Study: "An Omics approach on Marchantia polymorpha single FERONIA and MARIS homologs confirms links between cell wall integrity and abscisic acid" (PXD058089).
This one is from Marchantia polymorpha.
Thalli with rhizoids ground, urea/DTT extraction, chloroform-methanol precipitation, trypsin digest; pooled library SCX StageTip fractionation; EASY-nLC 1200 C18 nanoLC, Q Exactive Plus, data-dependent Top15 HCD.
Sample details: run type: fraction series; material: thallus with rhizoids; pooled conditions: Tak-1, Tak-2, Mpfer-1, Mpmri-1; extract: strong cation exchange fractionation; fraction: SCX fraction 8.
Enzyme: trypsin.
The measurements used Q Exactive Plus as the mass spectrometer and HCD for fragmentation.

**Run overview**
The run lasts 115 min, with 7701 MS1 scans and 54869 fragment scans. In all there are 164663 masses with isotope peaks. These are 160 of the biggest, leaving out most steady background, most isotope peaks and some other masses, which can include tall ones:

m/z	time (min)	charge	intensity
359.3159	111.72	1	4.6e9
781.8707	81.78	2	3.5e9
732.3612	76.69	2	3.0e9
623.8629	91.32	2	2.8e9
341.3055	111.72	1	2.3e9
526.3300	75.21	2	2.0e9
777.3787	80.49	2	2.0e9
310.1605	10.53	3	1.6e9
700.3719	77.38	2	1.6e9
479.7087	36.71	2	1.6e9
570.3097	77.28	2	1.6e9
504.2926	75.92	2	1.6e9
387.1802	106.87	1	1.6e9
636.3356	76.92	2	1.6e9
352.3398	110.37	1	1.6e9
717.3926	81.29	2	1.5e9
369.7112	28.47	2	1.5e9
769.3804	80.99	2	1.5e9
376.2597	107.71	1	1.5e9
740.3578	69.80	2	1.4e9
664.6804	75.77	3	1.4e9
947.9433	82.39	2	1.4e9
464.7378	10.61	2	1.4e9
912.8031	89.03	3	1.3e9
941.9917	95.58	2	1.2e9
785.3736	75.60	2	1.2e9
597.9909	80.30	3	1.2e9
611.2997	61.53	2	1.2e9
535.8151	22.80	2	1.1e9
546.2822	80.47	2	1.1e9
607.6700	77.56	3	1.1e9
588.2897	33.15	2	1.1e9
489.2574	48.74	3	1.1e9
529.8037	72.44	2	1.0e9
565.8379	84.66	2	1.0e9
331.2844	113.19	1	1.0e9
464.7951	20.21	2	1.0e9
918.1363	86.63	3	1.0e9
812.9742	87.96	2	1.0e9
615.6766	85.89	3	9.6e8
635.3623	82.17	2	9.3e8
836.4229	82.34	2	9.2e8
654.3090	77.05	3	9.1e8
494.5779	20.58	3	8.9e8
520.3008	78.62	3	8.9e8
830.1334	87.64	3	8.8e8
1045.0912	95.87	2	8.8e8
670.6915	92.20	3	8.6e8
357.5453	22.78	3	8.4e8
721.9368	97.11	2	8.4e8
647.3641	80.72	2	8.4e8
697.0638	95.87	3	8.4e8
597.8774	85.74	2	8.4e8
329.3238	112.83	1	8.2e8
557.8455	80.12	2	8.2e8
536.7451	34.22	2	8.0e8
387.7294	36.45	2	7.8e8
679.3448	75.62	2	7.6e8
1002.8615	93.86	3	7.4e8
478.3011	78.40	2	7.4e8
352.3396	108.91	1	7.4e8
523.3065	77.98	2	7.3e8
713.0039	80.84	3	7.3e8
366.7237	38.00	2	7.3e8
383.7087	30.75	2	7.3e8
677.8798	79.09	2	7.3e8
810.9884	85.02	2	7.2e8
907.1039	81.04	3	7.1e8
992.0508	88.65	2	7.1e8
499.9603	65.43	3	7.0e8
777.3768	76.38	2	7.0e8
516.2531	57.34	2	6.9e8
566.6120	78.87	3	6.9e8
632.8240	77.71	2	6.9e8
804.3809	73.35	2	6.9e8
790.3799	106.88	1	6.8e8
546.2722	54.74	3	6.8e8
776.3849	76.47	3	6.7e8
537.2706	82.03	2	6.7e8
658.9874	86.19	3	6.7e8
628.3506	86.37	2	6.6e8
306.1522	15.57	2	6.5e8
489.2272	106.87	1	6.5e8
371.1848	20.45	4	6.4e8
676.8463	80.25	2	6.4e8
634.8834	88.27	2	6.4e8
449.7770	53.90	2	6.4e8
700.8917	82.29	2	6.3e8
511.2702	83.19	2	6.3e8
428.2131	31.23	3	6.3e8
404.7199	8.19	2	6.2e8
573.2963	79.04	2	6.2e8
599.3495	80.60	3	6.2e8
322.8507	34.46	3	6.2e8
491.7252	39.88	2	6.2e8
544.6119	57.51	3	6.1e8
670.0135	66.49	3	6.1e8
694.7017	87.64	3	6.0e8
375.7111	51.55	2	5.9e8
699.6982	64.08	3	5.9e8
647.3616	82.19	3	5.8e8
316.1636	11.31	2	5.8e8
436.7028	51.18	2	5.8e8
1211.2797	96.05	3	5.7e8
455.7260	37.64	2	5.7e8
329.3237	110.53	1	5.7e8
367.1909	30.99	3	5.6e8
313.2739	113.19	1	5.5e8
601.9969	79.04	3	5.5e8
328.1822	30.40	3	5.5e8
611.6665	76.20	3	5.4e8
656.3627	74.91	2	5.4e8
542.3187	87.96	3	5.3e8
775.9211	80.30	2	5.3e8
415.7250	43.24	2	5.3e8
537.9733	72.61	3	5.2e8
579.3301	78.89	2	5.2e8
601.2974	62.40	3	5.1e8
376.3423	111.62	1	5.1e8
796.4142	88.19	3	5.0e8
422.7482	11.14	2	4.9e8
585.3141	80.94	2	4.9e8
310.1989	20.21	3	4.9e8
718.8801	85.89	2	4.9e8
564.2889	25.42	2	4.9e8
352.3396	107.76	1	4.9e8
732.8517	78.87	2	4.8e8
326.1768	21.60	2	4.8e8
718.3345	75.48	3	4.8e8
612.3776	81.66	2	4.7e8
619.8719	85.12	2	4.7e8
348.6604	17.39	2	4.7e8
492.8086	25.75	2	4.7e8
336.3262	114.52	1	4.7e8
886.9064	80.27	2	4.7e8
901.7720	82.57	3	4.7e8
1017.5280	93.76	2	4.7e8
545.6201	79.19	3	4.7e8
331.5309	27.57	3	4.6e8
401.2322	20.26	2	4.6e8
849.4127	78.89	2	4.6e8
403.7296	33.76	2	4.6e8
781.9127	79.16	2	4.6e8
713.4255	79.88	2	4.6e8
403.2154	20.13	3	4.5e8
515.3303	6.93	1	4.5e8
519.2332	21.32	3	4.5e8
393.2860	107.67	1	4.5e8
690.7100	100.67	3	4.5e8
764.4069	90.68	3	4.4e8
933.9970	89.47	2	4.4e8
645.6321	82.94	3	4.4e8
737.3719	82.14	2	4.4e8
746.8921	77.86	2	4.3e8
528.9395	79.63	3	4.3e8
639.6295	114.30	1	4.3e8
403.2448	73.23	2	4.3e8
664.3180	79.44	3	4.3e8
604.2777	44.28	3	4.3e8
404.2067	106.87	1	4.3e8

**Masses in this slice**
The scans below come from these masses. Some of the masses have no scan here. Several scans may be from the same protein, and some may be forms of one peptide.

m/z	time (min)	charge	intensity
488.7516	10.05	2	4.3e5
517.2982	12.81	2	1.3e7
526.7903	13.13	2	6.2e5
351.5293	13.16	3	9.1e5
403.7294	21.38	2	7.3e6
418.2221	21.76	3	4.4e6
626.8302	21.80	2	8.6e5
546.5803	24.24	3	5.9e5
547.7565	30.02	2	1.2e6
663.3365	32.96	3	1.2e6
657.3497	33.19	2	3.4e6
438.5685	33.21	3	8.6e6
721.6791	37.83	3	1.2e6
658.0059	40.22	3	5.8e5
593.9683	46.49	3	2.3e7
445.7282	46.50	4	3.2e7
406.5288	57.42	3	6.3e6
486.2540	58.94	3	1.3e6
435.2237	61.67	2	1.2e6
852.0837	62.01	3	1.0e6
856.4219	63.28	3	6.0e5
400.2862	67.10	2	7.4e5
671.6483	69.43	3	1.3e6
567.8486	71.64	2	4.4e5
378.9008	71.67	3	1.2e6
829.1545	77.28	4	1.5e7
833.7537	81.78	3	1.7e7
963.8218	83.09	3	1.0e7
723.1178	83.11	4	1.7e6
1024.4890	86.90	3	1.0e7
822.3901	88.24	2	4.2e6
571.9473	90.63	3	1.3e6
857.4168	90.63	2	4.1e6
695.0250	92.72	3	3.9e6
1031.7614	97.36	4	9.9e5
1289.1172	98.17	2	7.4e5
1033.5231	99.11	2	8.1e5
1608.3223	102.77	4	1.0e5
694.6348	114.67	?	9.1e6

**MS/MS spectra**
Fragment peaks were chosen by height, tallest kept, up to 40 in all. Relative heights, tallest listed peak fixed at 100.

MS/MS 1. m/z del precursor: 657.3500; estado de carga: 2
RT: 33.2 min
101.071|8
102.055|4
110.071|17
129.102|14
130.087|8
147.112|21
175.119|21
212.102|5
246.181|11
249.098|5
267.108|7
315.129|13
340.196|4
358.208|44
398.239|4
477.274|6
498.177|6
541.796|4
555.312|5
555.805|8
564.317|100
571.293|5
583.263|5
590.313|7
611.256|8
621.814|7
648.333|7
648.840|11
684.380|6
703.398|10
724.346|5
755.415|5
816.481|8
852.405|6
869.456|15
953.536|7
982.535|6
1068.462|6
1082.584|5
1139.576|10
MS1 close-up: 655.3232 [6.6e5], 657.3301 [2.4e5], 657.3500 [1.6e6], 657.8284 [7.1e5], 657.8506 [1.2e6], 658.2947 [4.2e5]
Candidate: ADQINALRQER (prob. 90%)
Protein: Alpha-1,4 glucan phosphorylase (AXG93_4145s1050, A0A176WM91)
Matched peaks: 564.317 [y9(2+)], 175.119 [y1], 869.456 [y7-17], 315.129 [b3], 648.840 [p-17(2+)], 1139.576 [b10], 101.071 [imm(Q)], 555.805 [y9-17(2+)], 648.333 [p-18(2+)], 982.535 [y8-17], 684.380 [y5-17], 755.415 [y6-17], 555.312 [y9-18(2+)], 571.293 [y4-17], 102.055 [imm(E)]

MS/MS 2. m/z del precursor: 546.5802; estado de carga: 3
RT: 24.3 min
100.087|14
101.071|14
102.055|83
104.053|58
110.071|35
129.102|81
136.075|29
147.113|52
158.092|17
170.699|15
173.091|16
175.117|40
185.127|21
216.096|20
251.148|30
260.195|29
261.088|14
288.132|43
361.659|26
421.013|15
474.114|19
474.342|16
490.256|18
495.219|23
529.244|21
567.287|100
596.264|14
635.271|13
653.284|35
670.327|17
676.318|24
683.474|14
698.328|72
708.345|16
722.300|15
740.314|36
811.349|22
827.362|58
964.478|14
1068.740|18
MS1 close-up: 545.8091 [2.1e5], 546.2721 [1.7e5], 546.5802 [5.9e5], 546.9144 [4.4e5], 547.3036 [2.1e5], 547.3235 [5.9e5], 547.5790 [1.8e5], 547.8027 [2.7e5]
Candidate: HISTAGMEASGTSNM[Oxidation]K (prob. 99%)
Protein: Alpha-1,4 glucan phosphorylase (AXG93_4145s1050, A0A176WM91)
Matched peaks: 567.287 [b6], 102.055 [imm(E)], 129.102 [y1-18], 698.328 [b7], 827.362 [b8], 104.053 [imm(M)], 147.113 [y1], 740.314 [y7], 110.071 [imm(H)], 653.284 [y6], 251.148 [b2], 361.659 [y7-18(2+)], 676.318 [y7-64], 495.219 [y4], 811.349 [y8], 216.096 [ASG internal], 670.327 [a7], 173.091 [TA internal], 722.300 [y7-18], 261.088 [ME internal], 596.264 [y5], 635.271 [y6-18]

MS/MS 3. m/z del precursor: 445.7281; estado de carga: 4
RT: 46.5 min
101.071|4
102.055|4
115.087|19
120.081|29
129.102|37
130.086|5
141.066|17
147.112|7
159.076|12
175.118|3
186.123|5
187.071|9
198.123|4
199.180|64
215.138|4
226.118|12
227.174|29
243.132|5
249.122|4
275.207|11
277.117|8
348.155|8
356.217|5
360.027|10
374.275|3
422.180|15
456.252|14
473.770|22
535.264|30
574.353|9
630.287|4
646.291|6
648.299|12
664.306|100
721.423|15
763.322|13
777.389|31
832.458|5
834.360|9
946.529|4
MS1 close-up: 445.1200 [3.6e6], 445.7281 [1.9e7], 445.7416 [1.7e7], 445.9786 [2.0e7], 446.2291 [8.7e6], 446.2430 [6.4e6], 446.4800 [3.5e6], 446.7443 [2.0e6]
Candidate: ADGKFEADPQFEAVKK (prob. 99%)
Protein: Alpha-1,4 glucan phosphorylase (AXG93_4145s1050, A0A176WM91)
Matched peaks: 129.102 [y1-18], 120.081 [imm(F)], 473.770 [y8(2+)], 721.423 [y6], 159.076 [a2], 648.299 [b6], 275.207 [y2], 187.071 [b2], 574.353 [y5], 834.360 [b8], 348.155 [FEA internal], 147.112 [y1], 832.458 [y7-17], 130.086 [y1-17], 102.055 [imm(E)], 630.287 [b6-18], 101.071 [imm(Q)], 946.529 [y8], 374.275 [y3]
Looks chimeric with: ILELSC[Carbamidomethyl]R, 2+, precursor 445.74. Ions: 175.118 [y1], 227.174 [b2], 356.217 [b3], 422.180 [y3], 535.264 [y4], 664.306 [y5], 777.389 [y6]

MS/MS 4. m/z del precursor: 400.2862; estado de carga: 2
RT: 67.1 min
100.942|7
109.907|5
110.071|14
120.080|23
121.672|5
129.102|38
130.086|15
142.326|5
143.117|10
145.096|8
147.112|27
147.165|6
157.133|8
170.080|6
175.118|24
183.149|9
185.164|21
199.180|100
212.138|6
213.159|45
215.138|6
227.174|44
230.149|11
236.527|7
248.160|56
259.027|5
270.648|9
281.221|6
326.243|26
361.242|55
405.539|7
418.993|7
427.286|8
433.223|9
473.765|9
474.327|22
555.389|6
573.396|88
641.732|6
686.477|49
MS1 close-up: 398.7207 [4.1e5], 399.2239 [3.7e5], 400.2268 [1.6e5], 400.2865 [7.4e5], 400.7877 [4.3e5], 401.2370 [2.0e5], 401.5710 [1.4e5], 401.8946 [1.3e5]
Candidate: ILVILTK (prob. 95%)
Protein: Bax inhibitor 1 (AXG93_4601s1250, A0A176W1F1)
Matched peaks: 199.180 [a2], 573.396 [y5], 248.160 [y2], 361.242 [y3], 686.477 [y6], 213.159 [LV internal], 227.174 [b2], 129.102 [y1-18], 147.112 [y1], 326.243 [b3], 474.327 [y4], 185.164 [LV-28 internal], 130.086 [y1-17], 230.149 [y2-18], 427.286 [VILT internal], 215.138 [LT internal], 555.389 [y5-18]

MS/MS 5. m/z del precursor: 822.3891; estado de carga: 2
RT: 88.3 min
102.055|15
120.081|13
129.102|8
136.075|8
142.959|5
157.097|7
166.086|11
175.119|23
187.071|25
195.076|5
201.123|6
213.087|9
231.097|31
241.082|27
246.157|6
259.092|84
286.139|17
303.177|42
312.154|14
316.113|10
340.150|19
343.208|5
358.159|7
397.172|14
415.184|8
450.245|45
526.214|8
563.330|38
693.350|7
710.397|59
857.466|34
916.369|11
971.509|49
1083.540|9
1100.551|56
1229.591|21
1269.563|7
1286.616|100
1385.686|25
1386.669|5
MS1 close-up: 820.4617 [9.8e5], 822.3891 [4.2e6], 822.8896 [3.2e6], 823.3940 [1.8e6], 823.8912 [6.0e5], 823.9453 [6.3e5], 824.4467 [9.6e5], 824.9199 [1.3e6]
Candidate: EEVGEENFFLFGAR (prob. 99%)
Protein: Alpha-1,4 glucan phosphorylase (AXG93_4145s1050, A0A176WM91)
Matched peaks: 1286.616 [y11], 259.092 [b2], 710.397 [y6], 1100.551 [y9], 971.509 [y8], 450.245 [y4], 303.177 [y3], 563.330 [y5], 857.466 [y7], 231.097 [a2], 241.082 [b2-18], 1385.686 [y12], 187.071 [GE internal], 175.119 [y1], 1229.591 [y10], 340.150 [b3-18], 286.139 [EVG internal], 102.055 [a1], 397.172 [b4-18], 120.081 [imm(F)], 916.369 [b8-18], 316.113 [GEE internal], 526.214 [b5-18], 415.184 [b4], 129.102 [VG-28 internal], 157.097 [VG internal], 693.350 [y12(2+)], 358.159 [b3], 246.157 [y2]

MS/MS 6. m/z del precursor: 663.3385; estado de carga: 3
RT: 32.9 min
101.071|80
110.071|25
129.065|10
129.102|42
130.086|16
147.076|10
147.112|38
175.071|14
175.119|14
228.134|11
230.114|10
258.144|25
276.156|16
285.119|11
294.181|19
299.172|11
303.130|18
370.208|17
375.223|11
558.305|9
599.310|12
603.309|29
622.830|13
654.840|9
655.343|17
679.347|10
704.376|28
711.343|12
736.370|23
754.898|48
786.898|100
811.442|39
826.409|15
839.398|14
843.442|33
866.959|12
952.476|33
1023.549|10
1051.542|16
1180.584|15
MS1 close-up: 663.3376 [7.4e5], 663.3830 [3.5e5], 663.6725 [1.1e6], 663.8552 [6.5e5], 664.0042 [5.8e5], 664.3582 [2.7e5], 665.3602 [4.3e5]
Candidate: SSQITNNQTQRPTPIM[Oxidation]R (prob. 90%)
Protein: Nuclear pore complex protein Nup214 phenylalanine-glycine (FG) domain-containing protein (Mp_3g04100, A0AAF6AX97)
Matched peaks: 786.898 [y13(2+)], 101.071 [imm(Q)], 754.898 [y13-64(2+)], 811.442 [y14-64(2+)], 843.442 [y14(2+)], 704.376 [y12-64(2+)], 736.370 [y12(2+)], 303.130 [b3], 175.071 [b2], 175.119 [y1], 285.119 [b3-18], 679.347 [y11(2+)], 147.076 [a2], 558.305 [y9(2+)]

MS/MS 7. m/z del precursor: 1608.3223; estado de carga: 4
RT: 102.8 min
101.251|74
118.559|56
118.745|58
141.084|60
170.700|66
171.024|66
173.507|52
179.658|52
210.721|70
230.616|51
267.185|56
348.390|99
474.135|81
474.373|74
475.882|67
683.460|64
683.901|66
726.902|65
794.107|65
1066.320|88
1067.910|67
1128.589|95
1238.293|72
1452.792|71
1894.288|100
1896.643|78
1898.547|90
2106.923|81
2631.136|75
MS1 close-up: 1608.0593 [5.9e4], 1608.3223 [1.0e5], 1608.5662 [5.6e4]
Candidate: unidentified

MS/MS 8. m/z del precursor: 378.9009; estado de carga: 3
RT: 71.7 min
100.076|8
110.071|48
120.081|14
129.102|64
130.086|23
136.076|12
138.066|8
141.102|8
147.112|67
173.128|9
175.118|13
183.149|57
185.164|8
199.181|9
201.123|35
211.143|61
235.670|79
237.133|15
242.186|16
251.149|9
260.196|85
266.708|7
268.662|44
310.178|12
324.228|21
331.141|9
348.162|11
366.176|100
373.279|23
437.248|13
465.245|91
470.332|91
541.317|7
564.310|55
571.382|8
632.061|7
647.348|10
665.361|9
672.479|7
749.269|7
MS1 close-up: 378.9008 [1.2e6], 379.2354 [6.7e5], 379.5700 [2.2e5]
Candidate: DLHVVTPILK (prob. 99%)
Protein: BLOC-1-related complex subunit 5 (Mp_5g22150, A0AAF6BL10)
Matched peaks: 366.176 [b3], 470.332 [y4], 465.245 [b4], 260.196 [y2], 235.670 [y4(2+)], 147.112 [y1], 129.102 [y1-18], 211.143 [PI internal], 183.149 [PI-28 internal], 564.310 [b5], 110.071 [imm(H)], 201.123 [a2], 373.279 [y3], 130.086 [y1-17], 324.228 [PIL internal], 242.186 [y2-18], 237.133 [HV internal], 437.248 [a4], 348.162 [b3-18], 647.348 [b6-18], 251.149 [LH internal], 665.361 [b6], 571.382 [y5]

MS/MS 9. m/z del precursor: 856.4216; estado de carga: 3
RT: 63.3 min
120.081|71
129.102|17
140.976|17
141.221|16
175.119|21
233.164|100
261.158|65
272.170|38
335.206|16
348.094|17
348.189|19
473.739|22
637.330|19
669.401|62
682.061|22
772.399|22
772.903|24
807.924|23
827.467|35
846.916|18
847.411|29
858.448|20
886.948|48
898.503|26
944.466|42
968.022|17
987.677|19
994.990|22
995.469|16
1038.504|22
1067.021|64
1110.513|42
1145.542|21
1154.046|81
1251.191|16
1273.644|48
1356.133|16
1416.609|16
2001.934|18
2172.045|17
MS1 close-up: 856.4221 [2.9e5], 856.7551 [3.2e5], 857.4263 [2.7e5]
Candidate: LFSSGSTDGTAGNVGGNFASAPATKPR (prob. 99%)
Protein: a variant or close relative of Nuclear pore complex protein Nup214 phenylalanine-glycine (FG) domain-containing protein (Mp_3g04100, A0AAF6AX97)
Matched peaks: 233.164 [a2], 1154.046 [y25(2+)], 120.081 [imm(F)], 261.158 [b2], 1067.021 [y23(2+)], 669.401 [y6], 886.948 [y19(2+)], 1273.644 [y13], 944.466 [y20(2+)], 272.170 [y2], 827.467 [y8], 898.503 [y9], 772.903 [y16(2+) M+1], 807.924 [y17(2+)], 994.990 [y21(2+)], 772.399 [y16(2+)], 1038.504 [y22(2+)], 1145.542 [y25-17(2+)], 175.119 [y1], 858.448 [y18(2+)], 637.330 [y13(2+)], 348.189 [b3], 335.206 [y6(2+)]

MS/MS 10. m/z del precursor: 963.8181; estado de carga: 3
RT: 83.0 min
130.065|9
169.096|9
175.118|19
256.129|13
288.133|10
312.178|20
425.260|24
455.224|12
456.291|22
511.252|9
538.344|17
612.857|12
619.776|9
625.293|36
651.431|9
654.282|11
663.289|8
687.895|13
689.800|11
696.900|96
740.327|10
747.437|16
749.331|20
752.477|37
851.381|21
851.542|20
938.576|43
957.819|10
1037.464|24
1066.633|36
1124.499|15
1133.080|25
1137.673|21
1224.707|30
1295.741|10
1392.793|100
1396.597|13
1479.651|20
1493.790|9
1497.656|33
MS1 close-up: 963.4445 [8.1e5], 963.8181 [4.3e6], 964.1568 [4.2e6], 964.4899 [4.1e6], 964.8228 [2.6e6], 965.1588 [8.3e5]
Candidate: LPDGQNPEWSGGSATPASAQSVTLLLHR (prob. 85%); or PLDGQNPEWSGGSATPASAQSVTLLLHR (prob. 15%)
Protein: FAD-binding PCMH-type domain-containing protein (AXG93_522s1080, A0A176VUK3)
Matched peaks (first sequence): 1392.793 [y13], 696.900 [y13(2+)], 938.576 [y8], 752.477 [y6], 625.293 [b6], 1066.633 [y9], 1497.656 [b15], 1224.707 [y11], 1133.080 [y22(2+)], 1037.464 [b9], 425.260 [y3], 851.381 [b8], 1137.673 [y10], 1479.651 [b15-18], 312.178 [y2], 851.542 [y7], 175.118 [y1], 538.344 [y4], 1124.499 [b10], 256.129 [PAS internal], 1396.597 [b14], 687.895 [y13-18(2+)], 455.224 [PASAQ internal], 612.857 [y11(2+)], 1295.741 [y12], 957.819 [p-18(3+)], 511.252 [b5], 651.431 [y5], 169.096 [PA internal]

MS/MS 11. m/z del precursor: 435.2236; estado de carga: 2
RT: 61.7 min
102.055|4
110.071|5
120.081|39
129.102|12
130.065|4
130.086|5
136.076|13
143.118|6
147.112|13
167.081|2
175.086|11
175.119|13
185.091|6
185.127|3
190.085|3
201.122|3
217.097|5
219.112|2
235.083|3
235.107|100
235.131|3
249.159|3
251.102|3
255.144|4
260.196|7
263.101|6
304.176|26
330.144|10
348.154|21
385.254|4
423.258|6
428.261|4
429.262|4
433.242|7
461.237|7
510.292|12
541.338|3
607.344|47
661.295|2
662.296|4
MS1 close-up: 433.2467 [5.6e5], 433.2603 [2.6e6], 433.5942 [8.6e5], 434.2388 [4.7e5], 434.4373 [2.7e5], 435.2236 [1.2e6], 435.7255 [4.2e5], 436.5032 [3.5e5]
Candidate: DFPSYIK (prob. 99%)
Protein: Alpha-1,4 glucan phosphorylase (AXG93_4145s1050, A0A176WM91)
Matched peaks: 235.107 [a2], 607.344 [y5], 120.081 [imm(F)], 304.176 [y5(2+)], 348.154 [PSY internal], 136.076 [imm(Y)], 147.112 [y1], 510.292 [y4], 129.102 [y1-18], 330.144 [PSY-18 internal], 461.237 [PSYI internal], 260.196 [y2], 185.091 [PS internal], 263.101 [b2], 423.258 [y3], 130.086 [y1-17], 251.102 [SY internal], 167.081 [PS-18 internal]

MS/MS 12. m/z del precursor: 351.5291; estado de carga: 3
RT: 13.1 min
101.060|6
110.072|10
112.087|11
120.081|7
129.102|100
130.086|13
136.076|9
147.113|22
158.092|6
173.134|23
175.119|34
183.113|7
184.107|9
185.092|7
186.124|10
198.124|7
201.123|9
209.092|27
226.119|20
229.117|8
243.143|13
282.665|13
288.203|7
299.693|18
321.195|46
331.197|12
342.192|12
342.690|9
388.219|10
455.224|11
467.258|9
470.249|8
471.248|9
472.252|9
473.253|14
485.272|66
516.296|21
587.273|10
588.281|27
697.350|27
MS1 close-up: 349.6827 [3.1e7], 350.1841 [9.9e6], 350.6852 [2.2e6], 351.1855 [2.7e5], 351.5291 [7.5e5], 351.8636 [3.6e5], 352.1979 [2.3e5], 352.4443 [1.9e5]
Candidate: INKPDPGPSK (prob. 99%)
Protein: Uncharacterized protein (AXG93_2997s1090, A0A176VSB4)
Matched peaks: 129.102 [y1-18], 485.272 [y5], 697.350 [y7], 147.113 [y1], 130.086 [y1-17], 243.143 [y5(2+)], 331.197 [y3], 455.224 [NKPD internal], 388.219 [y4], 467.258 [y5-18], 470.249 [y9(2+)]

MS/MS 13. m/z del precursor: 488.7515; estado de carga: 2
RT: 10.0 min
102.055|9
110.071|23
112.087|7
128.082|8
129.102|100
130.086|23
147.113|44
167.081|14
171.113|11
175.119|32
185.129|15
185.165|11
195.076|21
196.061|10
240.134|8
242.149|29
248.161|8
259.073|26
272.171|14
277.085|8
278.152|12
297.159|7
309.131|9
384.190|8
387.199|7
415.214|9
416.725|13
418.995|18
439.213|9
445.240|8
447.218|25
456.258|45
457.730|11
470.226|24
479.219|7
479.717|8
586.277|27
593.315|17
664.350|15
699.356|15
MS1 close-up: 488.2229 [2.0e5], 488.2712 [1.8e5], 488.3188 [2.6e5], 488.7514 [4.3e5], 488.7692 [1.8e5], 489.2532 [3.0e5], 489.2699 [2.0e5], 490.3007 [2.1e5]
Candidate: SGPAAHPPSR (prob. 99%)
Protein: Nuclear pore complex protein Nup214 phenylalanine-glycine (FG) domain-containing protein (Mp_3g04100, A0AAF6AX97)
Matched peaks: 456.258 [y4], 175.119 [y1], 110.071 [imm(H)], 593.315 [y5], 664.350 [y6], 416.725 [y8(2+)], 384.190 [b5], 240.134 [PAA internal], 445.240 [y9(2+)], 112.087 [imm(R-17)], 297.159 [y5(2+)]

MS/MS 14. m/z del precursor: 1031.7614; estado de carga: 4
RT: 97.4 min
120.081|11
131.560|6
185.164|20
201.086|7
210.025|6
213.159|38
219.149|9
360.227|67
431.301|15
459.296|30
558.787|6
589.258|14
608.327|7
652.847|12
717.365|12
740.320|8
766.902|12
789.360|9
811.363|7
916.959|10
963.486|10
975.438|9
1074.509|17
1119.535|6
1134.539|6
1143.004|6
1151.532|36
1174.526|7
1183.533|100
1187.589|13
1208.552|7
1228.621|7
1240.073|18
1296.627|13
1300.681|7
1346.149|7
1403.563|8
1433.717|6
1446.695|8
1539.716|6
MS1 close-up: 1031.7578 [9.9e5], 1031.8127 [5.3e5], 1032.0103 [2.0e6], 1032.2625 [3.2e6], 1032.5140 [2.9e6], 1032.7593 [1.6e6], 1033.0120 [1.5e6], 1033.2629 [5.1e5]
Candidate: VIFVPDYNVSVAEVLIPASELSQHISTAGM[Oxidation]EASGTSNM[Oxidation]K (prob. 90%)
Protein: Alpha-1,4 glucan phosphorylase (AXG93_4145s1050, A0A176WM91)
Matched peaks: 1183.533 [y23(2+)], 360.227 [b3], 213.159 [b2], 1151.532 [y23-64(2+)], 459.296 [b4], 185.164 [a2], 1240.073 [y24(2+)], 431.301 [a4], 589.258 [PDYNV internal], 1296.627 [y25(2+)], 120.081 [imm(F)], 789.360 [y23(3+)], 740.320 [y7], 1403.563 [y14], 1174.526 [y23-18(2+)], 811.363 [y8], 1346.149 [y26(2+)], 201.086 [AE internal], 1433.717 [b13]

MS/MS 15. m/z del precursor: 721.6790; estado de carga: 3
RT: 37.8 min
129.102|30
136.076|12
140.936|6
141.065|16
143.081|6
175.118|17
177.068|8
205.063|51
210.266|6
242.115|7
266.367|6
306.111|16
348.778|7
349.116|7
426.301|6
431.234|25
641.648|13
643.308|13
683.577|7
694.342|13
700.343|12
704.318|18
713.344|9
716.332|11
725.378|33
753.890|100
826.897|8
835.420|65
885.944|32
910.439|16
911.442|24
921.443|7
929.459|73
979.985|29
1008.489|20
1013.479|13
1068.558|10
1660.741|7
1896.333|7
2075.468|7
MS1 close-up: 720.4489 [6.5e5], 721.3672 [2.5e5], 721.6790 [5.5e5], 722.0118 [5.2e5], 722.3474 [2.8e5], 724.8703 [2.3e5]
Candidate: M[Oxidation]GTSTYGPQRPLSQPDQQR (prob. 99%)
Protein: Nuclear pore complex protein Nup214 phenylalanine-glycine (FG) domain-containing protein (Mp_3g04100, A0AAF6AX97)
Matched peaks: 753.890 [y13(2+)], 929.459 [y16(2+)], 835.420 [y14(2+)], 205.063 [b2], 725.378 [y12(2+)], 885.944 [y15(2+)], 979.985 [y17(2+)], 431.234 [y3], 1008.489 [y18(2+)], 175.118 [y1], 141.065 [b2-64], 306.111 [b3], 643.308 [y5], 136.076 [imm(Y)], 700.343 [p-64(3+)], 177.068 [a2], 242.115 [b3-64]

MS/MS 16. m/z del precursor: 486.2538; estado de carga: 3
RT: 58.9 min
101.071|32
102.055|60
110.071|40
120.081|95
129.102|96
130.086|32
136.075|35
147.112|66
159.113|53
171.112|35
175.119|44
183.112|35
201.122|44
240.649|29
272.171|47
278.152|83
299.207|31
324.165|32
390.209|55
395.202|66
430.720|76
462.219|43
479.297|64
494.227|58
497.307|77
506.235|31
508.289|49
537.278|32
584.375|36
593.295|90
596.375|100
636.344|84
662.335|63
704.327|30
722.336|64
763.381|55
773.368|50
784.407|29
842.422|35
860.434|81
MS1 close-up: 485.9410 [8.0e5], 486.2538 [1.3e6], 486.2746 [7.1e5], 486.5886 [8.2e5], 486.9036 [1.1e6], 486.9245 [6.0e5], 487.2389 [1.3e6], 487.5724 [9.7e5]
Candidate: SVHALQVEVTDMK (prob. 99%)
Protein: BLOC-1-related complex subunit 5 (Mp_5g22150, A0AAF6BL10)
Matched peaks: 129.102 [y1-18], 593.295 [y5], 636.344 [b6], 278.152 [y2], 395.202 [b4], 147.112 [y1], 722.336 [y6], 102.055 [imm(E)], 494.227 [y4], 159.113 [a2], 508.289 [b5], 110.071 [imm(H)], 101.071 [imm(Q)], 130.086 [y1-17], 324.165 [b3], 704.327 [y6-18]

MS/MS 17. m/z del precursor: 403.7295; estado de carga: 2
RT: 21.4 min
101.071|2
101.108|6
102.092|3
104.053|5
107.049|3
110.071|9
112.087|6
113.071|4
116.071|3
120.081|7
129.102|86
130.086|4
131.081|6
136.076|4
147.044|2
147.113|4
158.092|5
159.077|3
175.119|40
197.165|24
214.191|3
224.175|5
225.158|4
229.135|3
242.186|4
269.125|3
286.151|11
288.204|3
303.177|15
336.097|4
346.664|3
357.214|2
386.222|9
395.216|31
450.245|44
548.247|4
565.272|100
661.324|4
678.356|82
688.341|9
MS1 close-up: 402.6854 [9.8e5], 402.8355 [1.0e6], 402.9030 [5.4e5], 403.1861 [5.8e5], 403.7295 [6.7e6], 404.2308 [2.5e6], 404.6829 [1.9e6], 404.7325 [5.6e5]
Candidate: KEVFGAR (prob. 60%)
Protein: Uncharacterized protein (AXG93_1154s1940, A0A176WRI4), if the peptide is right
Matched peaks: 678.356 [y6], 450.245 [y4], 175.119 [y1], 395.216 [p-17(2+)], 303.177 [y3], 286.151 [y3-17], 120.081 [imm(F)], 101.108 [a1], 112.087 [imm(R-17)], 158.092 [y1-17], 661.324 [y6-17], 357.214 [b3]

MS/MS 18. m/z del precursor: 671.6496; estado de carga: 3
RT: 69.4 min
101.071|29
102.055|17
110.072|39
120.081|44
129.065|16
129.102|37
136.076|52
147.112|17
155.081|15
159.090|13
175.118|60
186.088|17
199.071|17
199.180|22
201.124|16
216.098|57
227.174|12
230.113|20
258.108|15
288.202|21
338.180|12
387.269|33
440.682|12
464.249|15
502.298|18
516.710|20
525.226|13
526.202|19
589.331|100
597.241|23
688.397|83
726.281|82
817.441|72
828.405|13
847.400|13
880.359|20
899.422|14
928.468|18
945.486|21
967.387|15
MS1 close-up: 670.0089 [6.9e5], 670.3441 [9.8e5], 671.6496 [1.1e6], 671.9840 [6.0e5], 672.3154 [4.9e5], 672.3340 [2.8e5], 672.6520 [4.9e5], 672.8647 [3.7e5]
Candidate: SDWHAEPGSTQEVSDVLR (prob. 99%)
Protein: FAD-binding PCMH-type domain-containing protein (AXG93_522s1080, A0A176VUK3)
Matched peaks: 589.331 [y5], 688.397 [y6], 726.281 [b6], 817.441 [y7], 175.118 [y1], 110.072 [imm(H)], 387.269 [y3], 101.071 [imm(Q)], 597.241 [b5], 288.202 [y2], 230.113 [TQ internal], 880.359 [b8], 526.202 [b4], 502.298 [y4], 928.468 [y8-17], 102.055 [imm(E)], 155.081 [PG internal], 258.108 [QE internal], 464.249 [y8-18(2+)], 967.387 [b9], 159.090 [imm(W)], 440.682 [b8(2+)]

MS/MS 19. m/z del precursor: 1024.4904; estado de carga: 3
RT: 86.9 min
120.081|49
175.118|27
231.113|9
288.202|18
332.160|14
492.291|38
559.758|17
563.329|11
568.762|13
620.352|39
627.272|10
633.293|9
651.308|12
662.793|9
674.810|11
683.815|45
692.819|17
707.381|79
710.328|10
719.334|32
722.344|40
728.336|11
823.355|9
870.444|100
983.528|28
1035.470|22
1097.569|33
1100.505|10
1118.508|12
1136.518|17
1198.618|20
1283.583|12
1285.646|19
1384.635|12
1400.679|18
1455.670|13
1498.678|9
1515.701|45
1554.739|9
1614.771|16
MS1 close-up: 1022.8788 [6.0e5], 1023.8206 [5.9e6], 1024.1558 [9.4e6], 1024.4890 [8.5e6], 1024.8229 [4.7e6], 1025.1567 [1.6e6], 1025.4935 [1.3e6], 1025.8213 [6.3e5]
Candidate: IDGLHDAPSETFTAVDDSTNLYSGAGFIR isolated at M+2 (prob. 99%)
Protein: FAD-binding PCMH-type domain-containing protein (AXG93_522s1080, A0A176VUK3)
Matched peaks: 870.444 [y8], 707.381 [y7], 120.081 [imm(F)], 683.815 [b13-18(2+)], 1515.701 [y14], 722.344 [b7], 620.352 [y6], 492.291 [y4], 1097.569 [y10], 719.334 [b14-18(2+)], 983.528 [y9], 175.118 [y1], 1035.470 [b10], 1198.618 [y11], 1285.646 [y12], 1400.679 [y13], 288.202 [y2], 1136.518 [b11], 692.819 [b13(2+)], 559.758 [b11-18(2+)], 1614.771 [y15], 568.762 [b11(2+)], 1455.670 [b14], 651.308 [b6], 1118.508 [b11-18], 1384.635 [b13], 1283.583 [b12], 728.336 [b14(2+)], 563.329 [y5], 1100.505 [b21(2+)], 1554.739 [b15], 633.293 [b6-18], 1498.678 [y14-17]

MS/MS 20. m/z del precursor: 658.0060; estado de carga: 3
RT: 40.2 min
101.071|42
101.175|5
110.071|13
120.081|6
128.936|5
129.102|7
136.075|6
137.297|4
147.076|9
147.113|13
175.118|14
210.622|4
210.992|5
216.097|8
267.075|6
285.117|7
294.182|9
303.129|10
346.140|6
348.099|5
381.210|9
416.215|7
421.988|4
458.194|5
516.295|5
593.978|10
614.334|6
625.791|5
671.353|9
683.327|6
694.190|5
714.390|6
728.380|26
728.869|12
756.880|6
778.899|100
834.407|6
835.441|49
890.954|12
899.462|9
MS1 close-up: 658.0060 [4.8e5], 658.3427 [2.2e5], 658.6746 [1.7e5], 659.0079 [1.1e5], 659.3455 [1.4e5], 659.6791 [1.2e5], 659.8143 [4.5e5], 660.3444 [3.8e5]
Relative to scan 6, this peptide measures about 16.00 Da lighter. The peaks in common include scan 6's b3 and y1. Shifted by that mass, divided by the ion's charge: that scan's y11(2+) to 671.353, y12(2+) to 728.380, y13(2+) to 778.899, y14(2+) to 835.441.
Candidate: SSQITNNQTQRPTPIMR (prob. 99%)
Protein: Nuclear pore complex protein Nup214 phenylalanine-glycine (FG) domain-containing protein (Mp_3g04100, A0AAF6AX97)
Matched peaks: 778.899 [y13(2+)], 835.441 [y14(2+)], 101.071 [imm(Q)], 728.380 [y12(2+)], 175.118 [y1], 728.869 [b13(2+)], 890.954 [y15-17(2+)], 303.129 [b3], 671.353 [y11(2+)], 147.076 [a2], 216.097 [SQ internal], 416.215 [b4], 285.117 [b3-18], 614.334 [y10(2+)], 714.390 [y6], 516.295 [y4], 458.194 [TNNQ internal]

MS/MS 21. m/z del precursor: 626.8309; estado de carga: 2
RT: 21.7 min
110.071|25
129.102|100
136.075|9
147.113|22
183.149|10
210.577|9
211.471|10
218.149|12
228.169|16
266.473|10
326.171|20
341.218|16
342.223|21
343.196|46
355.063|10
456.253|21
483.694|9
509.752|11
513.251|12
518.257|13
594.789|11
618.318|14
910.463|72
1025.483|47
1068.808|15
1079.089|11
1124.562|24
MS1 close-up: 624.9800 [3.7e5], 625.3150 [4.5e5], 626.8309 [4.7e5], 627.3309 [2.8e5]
Candidate: KVDPLEDTHAK (prob. 99%)
Protein: Nuclear pore complex protein Nup214 phenylalanine-glycine (FG) domain-containing protein (Mp_3g04100, A0AAF6AX97)
Matched peaks: 129.102 [y1-18], 910.463 [y8], 1025.483 [y9], 343.196 [b3], 110.071 [imm(H)], 1124.562 [y10], 147.113 [y1], 456.253 [y4], 326.171 [b3-17], 228.169 [b2], 618.318 [p-17(2+)], 518.257 [b9(2+)], 513.251 [y9(2+)], 218.149 [y2]

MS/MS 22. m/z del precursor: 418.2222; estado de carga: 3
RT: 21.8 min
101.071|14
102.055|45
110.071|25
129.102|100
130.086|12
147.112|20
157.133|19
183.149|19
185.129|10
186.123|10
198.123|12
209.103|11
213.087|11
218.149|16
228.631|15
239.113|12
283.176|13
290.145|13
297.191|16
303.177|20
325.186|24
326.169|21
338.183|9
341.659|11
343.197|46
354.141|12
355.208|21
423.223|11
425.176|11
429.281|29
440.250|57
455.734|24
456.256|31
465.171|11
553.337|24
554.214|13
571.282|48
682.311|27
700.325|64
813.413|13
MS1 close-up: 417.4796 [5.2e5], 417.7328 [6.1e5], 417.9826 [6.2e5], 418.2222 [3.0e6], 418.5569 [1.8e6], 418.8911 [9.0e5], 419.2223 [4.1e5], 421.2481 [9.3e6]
Same neutral mass as scan 21, at another charge and at about the same time. Shared peaks include that scan's b3, y1, y2 and y4.
Candidate: KVDPLEDTHAK (prob. 99%)
Protein: Nuclear pore complex protein Nup214 phenylalanine-glycine (FG) domain-containing protein (Mp_3g04100, A0AAF6AX97)
Matched peaks: 129.102 [y1-18], 700.325 [y6], 440.250 [b4], 571.282 [y5], 343.197 [b3], 102.055 [imm(E)], 456.256 [y4], 682.311 [y6-18], 110.071 [imm(H)], 455.734 [y8(2+)], 325.186 [b3-18], 553.337 [b5], 355.208 [y3], 326.169 [b3-17], 147.112 [y1], 218.149 [y2], 228.631 [y4(2+)], 813.413 [y7], 354.141 [DTH internal], 239.113 [TH internal], 130.086 [y1-17], 213.087 [DP internal], 209.103 [HA internal], 423.223 [b4-17], 341.659 [y6-18(2+)], 425.176 [DTHA internal], 338.183 [y3-17]

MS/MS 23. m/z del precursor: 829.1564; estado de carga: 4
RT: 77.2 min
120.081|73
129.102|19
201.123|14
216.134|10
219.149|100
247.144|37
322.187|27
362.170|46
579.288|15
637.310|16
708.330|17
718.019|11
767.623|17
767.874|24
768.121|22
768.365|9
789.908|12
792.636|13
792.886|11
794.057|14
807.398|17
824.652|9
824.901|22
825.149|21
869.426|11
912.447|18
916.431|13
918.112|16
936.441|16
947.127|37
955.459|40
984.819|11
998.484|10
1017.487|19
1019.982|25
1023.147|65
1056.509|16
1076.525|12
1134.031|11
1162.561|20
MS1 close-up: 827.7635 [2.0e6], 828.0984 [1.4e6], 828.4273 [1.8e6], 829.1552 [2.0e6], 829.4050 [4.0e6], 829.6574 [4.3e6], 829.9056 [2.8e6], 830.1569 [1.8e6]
Candidate: not identified

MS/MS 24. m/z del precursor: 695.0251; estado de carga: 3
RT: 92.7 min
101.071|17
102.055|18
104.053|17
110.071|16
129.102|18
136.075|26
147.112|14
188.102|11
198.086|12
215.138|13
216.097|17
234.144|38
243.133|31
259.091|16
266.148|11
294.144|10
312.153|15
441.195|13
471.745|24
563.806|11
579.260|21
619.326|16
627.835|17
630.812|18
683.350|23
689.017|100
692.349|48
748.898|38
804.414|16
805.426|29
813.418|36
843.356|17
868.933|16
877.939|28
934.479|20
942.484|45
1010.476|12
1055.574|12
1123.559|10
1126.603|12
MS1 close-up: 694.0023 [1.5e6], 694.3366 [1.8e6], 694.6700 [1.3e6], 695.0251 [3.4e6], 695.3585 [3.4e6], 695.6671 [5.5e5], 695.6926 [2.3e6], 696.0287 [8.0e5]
Candidate: QSLEELEQAIHLLSEESK (prob. 99%)
Protein: Nuclear pore complex protein Nup214 phenylalanine-glycine (FG) domain-containing protein (Mp_3g04100, A0AAF6AX97)
Matched peaks: 689.017 [p-18(3+)], 692.349 [y6], 942.484 [y8], 748.898 [y13(2+)], 234.144 [y2], 813.418 [y14(2+)], 243.133 [LE internal], 805.426 [y7], 877.939 [y15(2+)], 471.745 [y8(2+)], 683.350 [y12-18(2+)], 579.260 [y5], 934.479 [y16(2+)], 102.055 [imm(E)], 630.812 [b11-18(2+)], 129.102 [y1-18], 216.097 [b2], 101.071 [a1], 627.835 [y11(2+)], 259.091 [EE internal], 804.414 [y14-18(2+)], 619.326 [y11-17(2+)], 110.071 [imm(H)], 868.933 [y15-18(2+)], 312.153 [b3-17], 147.112 [y1], 215.138 [LE-28 internal], 441.195 [b4-17], 198.086 [b2-18], 1055.574 [y9], 1126.603 [y10], 1010.476 [b9-18], 188.102 [a2], 563.806 [y10(2+)], 1123.559 [b10-18]

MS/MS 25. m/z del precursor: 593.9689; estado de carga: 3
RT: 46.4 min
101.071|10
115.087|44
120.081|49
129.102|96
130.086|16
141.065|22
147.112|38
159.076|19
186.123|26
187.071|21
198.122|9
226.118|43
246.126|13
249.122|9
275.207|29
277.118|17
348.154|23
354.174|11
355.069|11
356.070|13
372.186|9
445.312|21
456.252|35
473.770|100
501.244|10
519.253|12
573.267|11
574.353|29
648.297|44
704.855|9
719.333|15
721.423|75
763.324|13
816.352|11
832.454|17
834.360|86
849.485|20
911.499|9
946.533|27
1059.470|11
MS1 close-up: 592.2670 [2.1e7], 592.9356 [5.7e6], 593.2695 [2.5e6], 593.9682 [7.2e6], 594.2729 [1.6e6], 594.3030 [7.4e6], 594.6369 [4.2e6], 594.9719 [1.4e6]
The same neutral mass as scan 3, in a different charge state and at about the same time. The peaks in common include that scan's b6, b8, y1, y2, y5, y6, y8 and y8(2+).
Candidate: ADGKFEADPQFEAVKK (prob. 99%)
Protein: Alpha-1,4 glucan phosphorylase (AXG93_4145s1050, A0A176WM91)
Matched peaks: 473.770 [y8(2+)], 129.102 [y1-18], 834.360 [b8], 721.423 [y6], 120.081 [imm(F)], 648.297 [b6], 226.118 [PQ internal], 147.112 [y1], 574.353 [y5], 275.207 [y2], 946.533 [y8], 186.123 [GK internal], 348.154 [FEA internal], 187.071 [b2], 445.312 [y4], 849.485 [y7], 159.076 [a2], 832.454 [y7-17], 277.118 [FE internal], 130.086 [y1-17], 719.333 [b7], 519.253 [b5], 573.267 [PQFEA internal], 354.174 [b4-18], 1059.470 [b10], 816.352 [b8-18], 101.071 [imm(Q)], 501.244 [b5-18], 198.122 [PQ-28 internal], 249.122 [FE-28 internal], 372.186 [b4], 704.855 [y12(2+)]

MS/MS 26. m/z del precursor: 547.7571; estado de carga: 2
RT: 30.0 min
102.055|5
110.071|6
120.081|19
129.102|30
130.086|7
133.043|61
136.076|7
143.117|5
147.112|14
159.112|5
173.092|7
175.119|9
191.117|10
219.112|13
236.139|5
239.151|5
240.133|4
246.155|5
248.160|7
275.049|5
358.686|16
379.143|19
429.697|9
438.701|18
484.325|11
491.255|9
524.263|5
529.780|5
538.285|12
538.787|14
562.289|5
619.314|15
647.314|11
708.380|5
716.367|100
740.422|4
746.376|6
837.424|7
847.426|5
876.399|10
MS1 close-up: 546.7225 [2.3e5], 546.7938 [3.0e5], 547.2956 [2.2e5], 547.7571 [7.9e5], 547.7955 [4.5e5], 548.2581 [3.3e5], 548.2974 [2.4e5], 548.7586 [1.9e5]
Candidate: FAC[Carbamidomethyl]PGASASAR (prob. 99%)
Protein: FAD-binding PCMH-type domain-containing protein (AXG93_522s1080, A0A176VUK3)
Matched peaks: 716.367 [y8], 133.043 [imm(C(cam))], 120.081 [imm(F)], 379.143 [b3], 438.701 [y9(2+)], 358.686 [y8(2+)], 619.314 [y7], 219.112 [b2], 191.117 [a2], 876.399 [y9], 175.119 [y1], 429.697 [y9-18(2+)], 491.255 [y5], 246.155 [y2], 562.289 [y6]

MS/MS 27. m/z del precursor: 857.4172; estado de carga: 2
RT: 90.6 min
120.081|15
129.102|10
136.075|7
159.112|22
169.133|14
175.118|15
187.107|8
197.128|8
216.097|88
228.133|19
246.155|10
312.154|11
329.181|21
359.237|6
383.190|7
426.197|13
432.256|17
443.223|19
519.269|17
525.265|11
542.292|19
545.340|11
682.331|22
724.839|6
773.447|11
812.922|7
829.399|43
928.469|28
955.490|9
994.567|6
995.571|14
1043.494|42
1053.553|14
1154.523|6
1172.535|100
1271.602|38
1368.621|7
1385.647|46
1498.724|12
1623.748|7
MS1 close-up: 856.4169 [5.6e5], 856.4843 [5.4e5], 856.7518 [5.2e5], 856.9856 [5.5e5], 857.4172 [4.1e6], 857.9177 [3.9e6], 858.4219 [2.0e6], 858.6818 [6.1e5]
Candidate: TNLNVEDVFYC[Carbamidomethyl]IAR (prob. 99%)
Protein: Uncharacterized protein (AXG93_2997s1090, A0A176VSB4)
Matched peaks: 1172.535 [y9], 216.097 [b2], 1385.647 [y11], 829.399 [y6], 1043.494 [y8], 1271.602 [y10], 928.469 [y7], 682.331 [y5], 329.181 [b3], 228.133 [NL internal], 443.223 [b4], 542.292 [b5], 519.269 [y4], 175.118 [y1], 120.081 [imm(F)], 426.197 [b4-17], 1498.724 [y12], 525.265 [b5-17], 312.154 [b3-17], 246.155 [y2], 1368.621 [y11-17], 136.075 [imm(Y)], 1154.523 [y9-18], 359.237 [y3]

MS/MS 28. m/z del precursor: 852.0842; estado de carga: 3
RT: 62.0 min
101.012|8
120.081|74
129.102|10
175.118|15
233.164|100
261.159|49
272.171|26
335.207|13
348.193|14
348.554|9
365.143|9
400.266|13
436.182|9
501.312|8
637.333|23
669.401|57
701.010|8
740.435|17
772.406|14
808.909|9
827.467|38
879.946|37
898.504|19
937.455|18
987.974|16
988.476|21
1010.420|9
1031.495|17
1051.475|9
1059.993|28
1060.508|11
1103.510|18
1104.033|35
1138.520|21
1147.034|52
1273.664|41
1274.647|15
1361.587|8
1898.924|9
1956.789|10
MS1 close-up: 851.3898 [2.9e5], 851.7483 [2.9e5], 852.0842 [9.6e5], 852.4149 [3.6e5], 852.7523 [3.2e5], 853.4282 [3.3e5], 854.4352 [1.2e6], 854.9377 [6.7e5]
Candidate: LFSSGSTDGSAGNVGGNFASAPATKPR isolated at M+1 (prob. 99%)
Protein: Nuclear pore complex protein Nup214 phenylalanine-glycine (FG) domain-containing protein (Mp_3g04100, A0AAF6AX97)
Matched peaks: 233.164 [a2], 120.081 [imm(F)], 669.401 [y6], 1147.034 [y25(2+)], 261.159 [b2], 1273.664 [y13], 827.467 [y8], 879.946 [y19(2+)], 1059.993 [y23(2+)], 272.171 [y2], 637.333 [y13(2+)], 988.476 [y21(2+) M+1], 1138.520 [y25-17(2+)], 898.504 [y9], 1103.510 [y24(2+)], 937.455 [y20(2+)], 740.435 [y7], 1031.495 [y22(2+)], 987.974 [y21(2+)], 175.118 [y1], 348.193 [b3], 772.406 [y16(2+)], 335.207 [y6(2+)], 400.266 [y3], 501.312 [y4]

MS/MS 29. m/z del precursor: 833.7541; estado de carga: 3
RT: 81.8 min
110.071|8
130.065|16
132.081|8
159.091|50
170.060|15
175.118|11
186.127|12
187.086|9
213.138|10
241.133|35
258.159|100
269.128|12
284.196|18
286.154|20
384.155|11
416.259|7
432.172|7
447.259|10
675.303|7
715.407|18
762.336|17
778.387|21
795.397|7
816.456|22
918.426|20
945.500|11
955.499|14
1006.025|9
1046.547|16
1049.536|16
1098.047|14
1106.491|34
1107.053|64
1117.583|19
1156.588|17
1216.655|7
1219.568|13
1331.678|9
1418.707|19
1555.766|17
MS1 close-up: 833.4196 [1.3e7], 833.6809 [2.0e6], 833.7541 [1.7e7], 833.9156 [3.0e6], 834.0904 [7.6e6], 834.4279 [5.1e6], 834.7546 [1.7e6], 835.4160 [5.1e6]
Candidate: WVDSTGAIIHSDVATETGLEQIR isolated at M+1 (prob. 99%)
Protein: FAD-binding PCMH-type domain-containing protein (AXG93_522s1080, A0A176VUK3)
Matched peaks: 258.159 [a2], 1107.053 [y21(2+)], 159.091 [imm(W)], 816.456 [y7], 778.387 [y14(2+)], 286.154 [b2], 1418.707 [y13], 1117.583 [y10], 715.407 [y6], 1555.766 [y14], 1156.588 [y22(2+)], 1046.547 [y9], 1049.536 [y20(2+)], 955.499 [y18(2+)], 1098.047 [y21-18(2+)], 945.500 [y8], 175.118 [y1], 1331.678 [y12], 1006.025 [y19(2+)], 110.071 [imm(H)], 416.259 [y3], 1216.655 [y11]

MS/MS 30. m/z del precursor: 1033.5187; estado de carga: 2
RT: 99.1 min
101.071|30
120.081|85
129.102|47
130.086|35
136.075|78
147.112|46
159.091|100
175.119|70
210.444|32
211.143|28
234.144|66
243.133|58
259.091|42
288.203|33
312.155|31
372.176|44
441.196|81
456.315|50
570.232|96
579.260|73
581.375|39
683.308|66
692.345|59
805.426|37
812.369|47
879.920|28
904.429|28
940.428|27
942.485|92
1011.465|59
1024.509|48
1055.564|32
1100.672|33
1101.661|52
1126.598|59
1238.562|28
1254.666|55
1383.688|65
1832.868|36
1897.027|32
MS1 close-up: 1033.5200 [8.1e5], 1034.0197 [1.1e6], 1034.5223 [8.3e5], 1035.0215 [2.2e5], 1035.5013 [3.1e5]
Against scan 24, the neutral mass is about 17.03 Da lighter. The peaks in common include that scan's y1, y2, y5, y6, y7, y8, y9 and y10.
Candidate: [Gln->pyro-Glu]-QSLEELEQAIHLLSEESK (prob. 99%)
Protein: Nuclear pore complex protein Nup214 phenylalanine-glycine (FG) domain-containing protein (Mp_3g04100, A0AAF6AX97)
Matched peaks: 570.232 [b5], 942.485 [y8], 441.196 [b4], 579.260 [y5], 234.144 [y2], 1383.688 [y12], 1126.598 [y10], 1011.465 [b9], 692.345 [y6], 243.133 [LE internal], 1254.666 [y11], 1024.509 [p-18(2+)], 129.102 [y1-18], 812.369 [b7], 147.112 [y1], 372.176 [LEE internal], 259.091 [EE internal], 805.426 [y7], 1832.868 [b16], 130.086 [y1-17], 1055.564 [y9], 312.155 [b3], 101.071 [imm(Q)], 940.428 [b8]

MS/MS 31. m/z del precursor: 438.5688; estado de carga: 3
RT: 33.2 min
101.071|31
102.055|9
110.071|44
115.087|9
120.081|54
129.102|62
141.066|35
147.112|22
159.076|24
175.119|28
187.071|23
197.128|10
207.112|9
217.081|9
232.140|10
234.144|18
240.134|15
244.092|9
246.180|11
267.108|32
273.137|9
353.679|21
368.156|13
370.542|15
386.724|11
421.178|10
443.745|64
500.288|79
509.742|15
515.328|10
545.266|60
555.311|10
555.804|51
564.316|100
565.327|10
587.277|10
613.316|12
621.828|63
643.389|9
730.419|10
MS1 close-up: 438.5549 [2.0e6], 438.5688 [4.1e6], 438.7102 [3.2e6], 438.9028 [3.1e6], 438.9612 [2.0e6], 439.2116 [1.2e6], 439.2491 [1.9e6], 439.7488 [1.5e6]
Candidate: ADQINALRQER (prob. 99%)
Protein: Alpha-1,4 glucan phosphorylase (AXG93_4145s1050, A0A176WM91)
Matched peaks: 564.316 [y9(2+)], 500.288 [y8(2+)], 443.745 [y7(2+)], 621.828 [y10(2+)], 555.804 [y9-17(2+)], 101.071 [imm(Q)], 175.119 [y1], 159.076 [a2], 187.071 [b2], 613.316 [y10-17(2+)], 386.724 [y6(2+)], 555.311 [y9-18(2+)], 102.055 [imm(E)], 244.092 [DQ internal]

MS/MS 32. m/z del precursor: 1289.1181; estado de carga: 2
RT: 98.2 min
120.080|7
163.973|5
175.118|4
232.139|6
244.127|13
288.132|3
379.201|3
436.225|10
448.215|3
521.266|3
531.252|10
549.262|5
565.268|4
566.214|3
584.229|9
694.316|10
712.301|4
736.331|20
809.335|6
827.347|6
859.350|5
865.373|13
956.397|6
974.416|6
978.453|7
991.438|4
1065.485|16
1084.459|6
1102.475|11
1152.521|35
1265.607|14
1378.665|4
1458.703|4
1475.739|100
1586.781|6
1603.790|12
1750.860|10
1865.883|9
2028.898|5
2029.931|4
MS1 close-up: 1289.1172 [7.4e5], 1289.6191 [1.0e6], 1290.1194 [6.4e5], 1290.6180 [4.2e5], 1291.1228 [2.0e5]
Candidate: SGVFGTYDFQPLLSSLEGNEGFGR (prob. 99%)
Protein: Alpha-1,4 glucan phosphorylase (AXG93_4145s1050, A0A176WM91)
Matched peaks: 1475.739 [y14], 1152.521 [y11], 736.331 [y7], 1065.485 [y10], 1265.607 [y12], 865.373 [y8], 244.127 [b3], 1603.790 [y15], 1102.475 [b10], 436.225 [y4], 1750.860 [y16], 531.252 [b6-18], 694.316 [b7-18], 1865.883 [y17], 978.453 [y9], 120.080 [imm(F)], 827.347 [b8], 974.416 [b9], 232.139 [y2], 1084.459 [b10-18], 956.397 [b9-18], 809.335 [b8-18], 1586.781 [y15-17], 549.262 [b6], 175.118 [y1], 565.268 [y5], 1458.703 [y14-17], 379.201 [y3], 448.215 [b5], 521.266 [a6]

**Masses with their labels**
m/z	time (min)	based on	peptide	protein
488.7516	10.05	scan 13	SGPAAHPPSR	Nuclear pore complex protein Nup214 phenylalanine-glycine (FG) domain-containing protein (A0AAF6AX97)
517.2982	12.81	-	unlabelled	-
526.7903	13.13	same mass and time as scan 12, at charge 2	INKPDPGPSK	Uncharacterized protein (A0A176VSB4)
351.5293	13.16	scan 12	INKPDPGPSK	Uncharacterized protein (A0A176VSB4)
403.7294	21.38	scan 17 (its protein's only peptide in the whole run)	KEVFGAR (uncertain)	Uncharacterized protein (A0A176WRI4), if the peptide is right (rests on one peptide)
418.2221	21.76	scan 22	KVDPLEDTHAK	Nuclear pore complex protein Nup214 phenylalanine-glycine (FG) domain-containing protein (A0AAF6AX97)
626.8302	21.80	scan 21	KVDPLEDTHAK	Nuclear pore complex protein Nup214 phenylalanine-glycine (FG) domain-containing protein (A0AAF6AX97)
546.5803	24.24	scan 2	HISTAGMEASGTSNM[Oxidation]K	Alpha-1,4 glucan phosphorylase (A0A176WM91)
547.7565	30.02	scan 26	FAC[Carbamidomethyl]PGASASAR	FAD-binding PCMH-type domain-containing protein (A0A176VUK3)
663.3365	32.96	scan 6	SSQITNNQTQRPTPIM[Oxidation]R	Nuclear pore complex protein Nup214 phenylalanine-glycine (FG) domain-containing protein (A0AAF6AX97)
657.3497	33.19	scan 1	ADQINALRQER	Alpha-1,4 glucan phosphorylase (A0A176WM91)
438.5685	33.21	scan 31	ADQINALRQER	Alpha-1,4 glucan phosphorylase (A0A176WM91)
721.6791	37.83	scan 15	M[Oxidation]GTSTYGPQRPLSQPDQQR	Nuclear pore complex protein Nup214 phenylalanine-glycine (FG) domain-containing protein (A0AAF6AX97)
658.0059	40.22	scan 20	SSQITNNQTQRPTPIMR	Nuclear pore complex protein Nup214 phenylalanine-glycine (FG) domain-containing protein (A0AAF6AX97)
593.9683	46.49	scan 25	ADGKFEADPQFEAVKK	Alpha-1,4 glucan phosphorylase (A0A176WM91)
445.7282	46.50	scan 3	ADGKFEADPQFEAVKK	Alpha-1,4 glucan phosphorylase (A0A176WM91)
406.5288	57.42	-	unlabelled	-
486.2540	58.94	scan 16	SVHALQVEVTDMK	BLOC-1-related complex subunit 5 (A0AAF6BL10)
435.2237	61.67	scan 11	DFPSYIK	Alpha-1,4 glucan phosphorylase (A0A176WM91)
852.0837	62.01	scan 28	LFSSGSTDGSAGNVGGNFASAPATKPR isolated at M+1	Nuclear pore complex protein Nup214 phenylalanine-glycine (FG) domain-containing protein (A0AAF6AX97)
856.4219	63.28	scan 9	LFSSGSTDGTAGNVGGNFASAPATKPR	a variant or close relative of Nuclear pore complex protein Nup214 phenylalanine-glycine (FG) domain-containing protein (A0AAF6AX97)
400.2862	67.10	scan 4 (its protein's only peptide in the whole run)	ILVILTK	Bax inhibitor 1 (A0A176W1F1) (rests on one peptide)
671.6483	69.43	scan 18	SDWHAEPGSTQEVSDVLR	FAD-binding PCMH-type domain-containing protein (A0A176VUK3)
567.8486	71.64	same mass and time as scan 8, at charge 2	DLHVVTPILK	BLOC-1-related complex subunit 5 (A0AAF6BL10)
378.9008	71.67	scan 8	DLHVVTPILK	BLOC-1-related complex subunit 5 (A0AAF6BL10)
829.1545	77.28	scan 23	unlabelled	-
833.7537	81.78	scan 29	WVDSTGAIIHSDVATETGLEQIR isolated at M+1	FAD-binding PCMH-type domain-containing protein (A0A176VUK3)
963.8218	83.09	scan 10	LPDGQNPEWSGGSATPASAQSVTLLLHR	FAD-binding PCMH-type domain-containing protein (A0A176VUK3)
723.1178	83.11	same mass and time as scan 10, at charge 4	LPDGQNPEWSGGSATPASAQSVTLLLHR	FAD-binding PCMH-type domain-containing protein (A0A176VUK3)
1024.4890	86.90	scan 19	IDGLHDAPSETFTAVDDSTNLYSGAGFIR isolated at M+2	FAD-binding PCMH-type domain-containing protein (A0A176VUK3)
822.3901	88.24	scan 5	EEVGEENFFLFGAR	Alpha-1,4 glucan phosphorylase (A0A176WM91)
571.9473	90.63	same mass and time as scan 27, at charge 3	TNLNVEDVFYC[Carbamidomethyl]IAR	Uncharacterized protein (A0A176VSB4)
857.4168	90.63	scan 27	TNLNVEDVFYC[Carbamidomethyl]IAR	Uncharacterized protein (A0A176VSB4)
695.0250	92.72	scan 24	QSLEELEQAIHLLSEESK	Nuclear pore complex protein Nup214 phenylalanine-glycine (FG) domain-containing protein (A0AAF6AX97)
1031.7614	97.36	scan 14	VIFVPDYNVSVAEVLIPASELSQHISTAGM[Oxidation]EASGTSNM[Oxidation]K	Alpha-1,4 glucan phosphorylase (A0A176WM91)
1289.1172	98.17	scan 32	SGVFGTYDFQPLLSSLEGNEGFGR	Alpha-1,4 glucan phosphorylase (A0A176WM91)
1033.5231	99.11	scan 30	[Gln->pyro-Glu]-QSLEELEQAIHLLSEESK	Nuclear pore complex protein Nup214 phenylalanine-glycine (FG) domain-containing protein (A0AAF6AX97)
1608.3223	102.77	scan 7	unlabelled	-
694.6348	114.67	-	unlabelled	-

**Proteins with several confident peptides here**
- Scans 1, 2, 3, 5, 11, 14, 25, 31 and 32: 7 peptides of Alpha-1,4 glucan phosphorylase (AXG93_4145s1050, A0A176WM91). These scans cover residues 756-794, 815-855, 859-882 and 891-897 of its 948 residues.
- Scans 6, 9, 13, 15, 20, 21, 22, 24, 28 and 30: 7 peptides of Nuclear pore complex protein Nup214 phenylalanine-glycine (FG) domain-containing protein (Mp_3g04100, A0AAF6AX97) or of its close relatives.
- Scans 8 and 16: 2 peptides of BLOC-1-related complex subunit 5 (Mp_5g22150, A0AAF6BL10). These scans cover residues 31-40 and 129-141 of its 203 residues.
- Scans 10, 18, 19, 26 and 29: 5 peptides of FAD-binding PCMH-type domain-containing protein (AXG93_522s1080, A0A176VUK3). These scans cover residues 32-60, 63-80, 104-142 and 219-241 of its 403 residues.
- Scans 12 and 27: 2 peptides of Uncharacterized protein (AXG93_2997s1090, A0A176VSB4). These scans cover residues 162-175 and 195-204 of its 213 residues.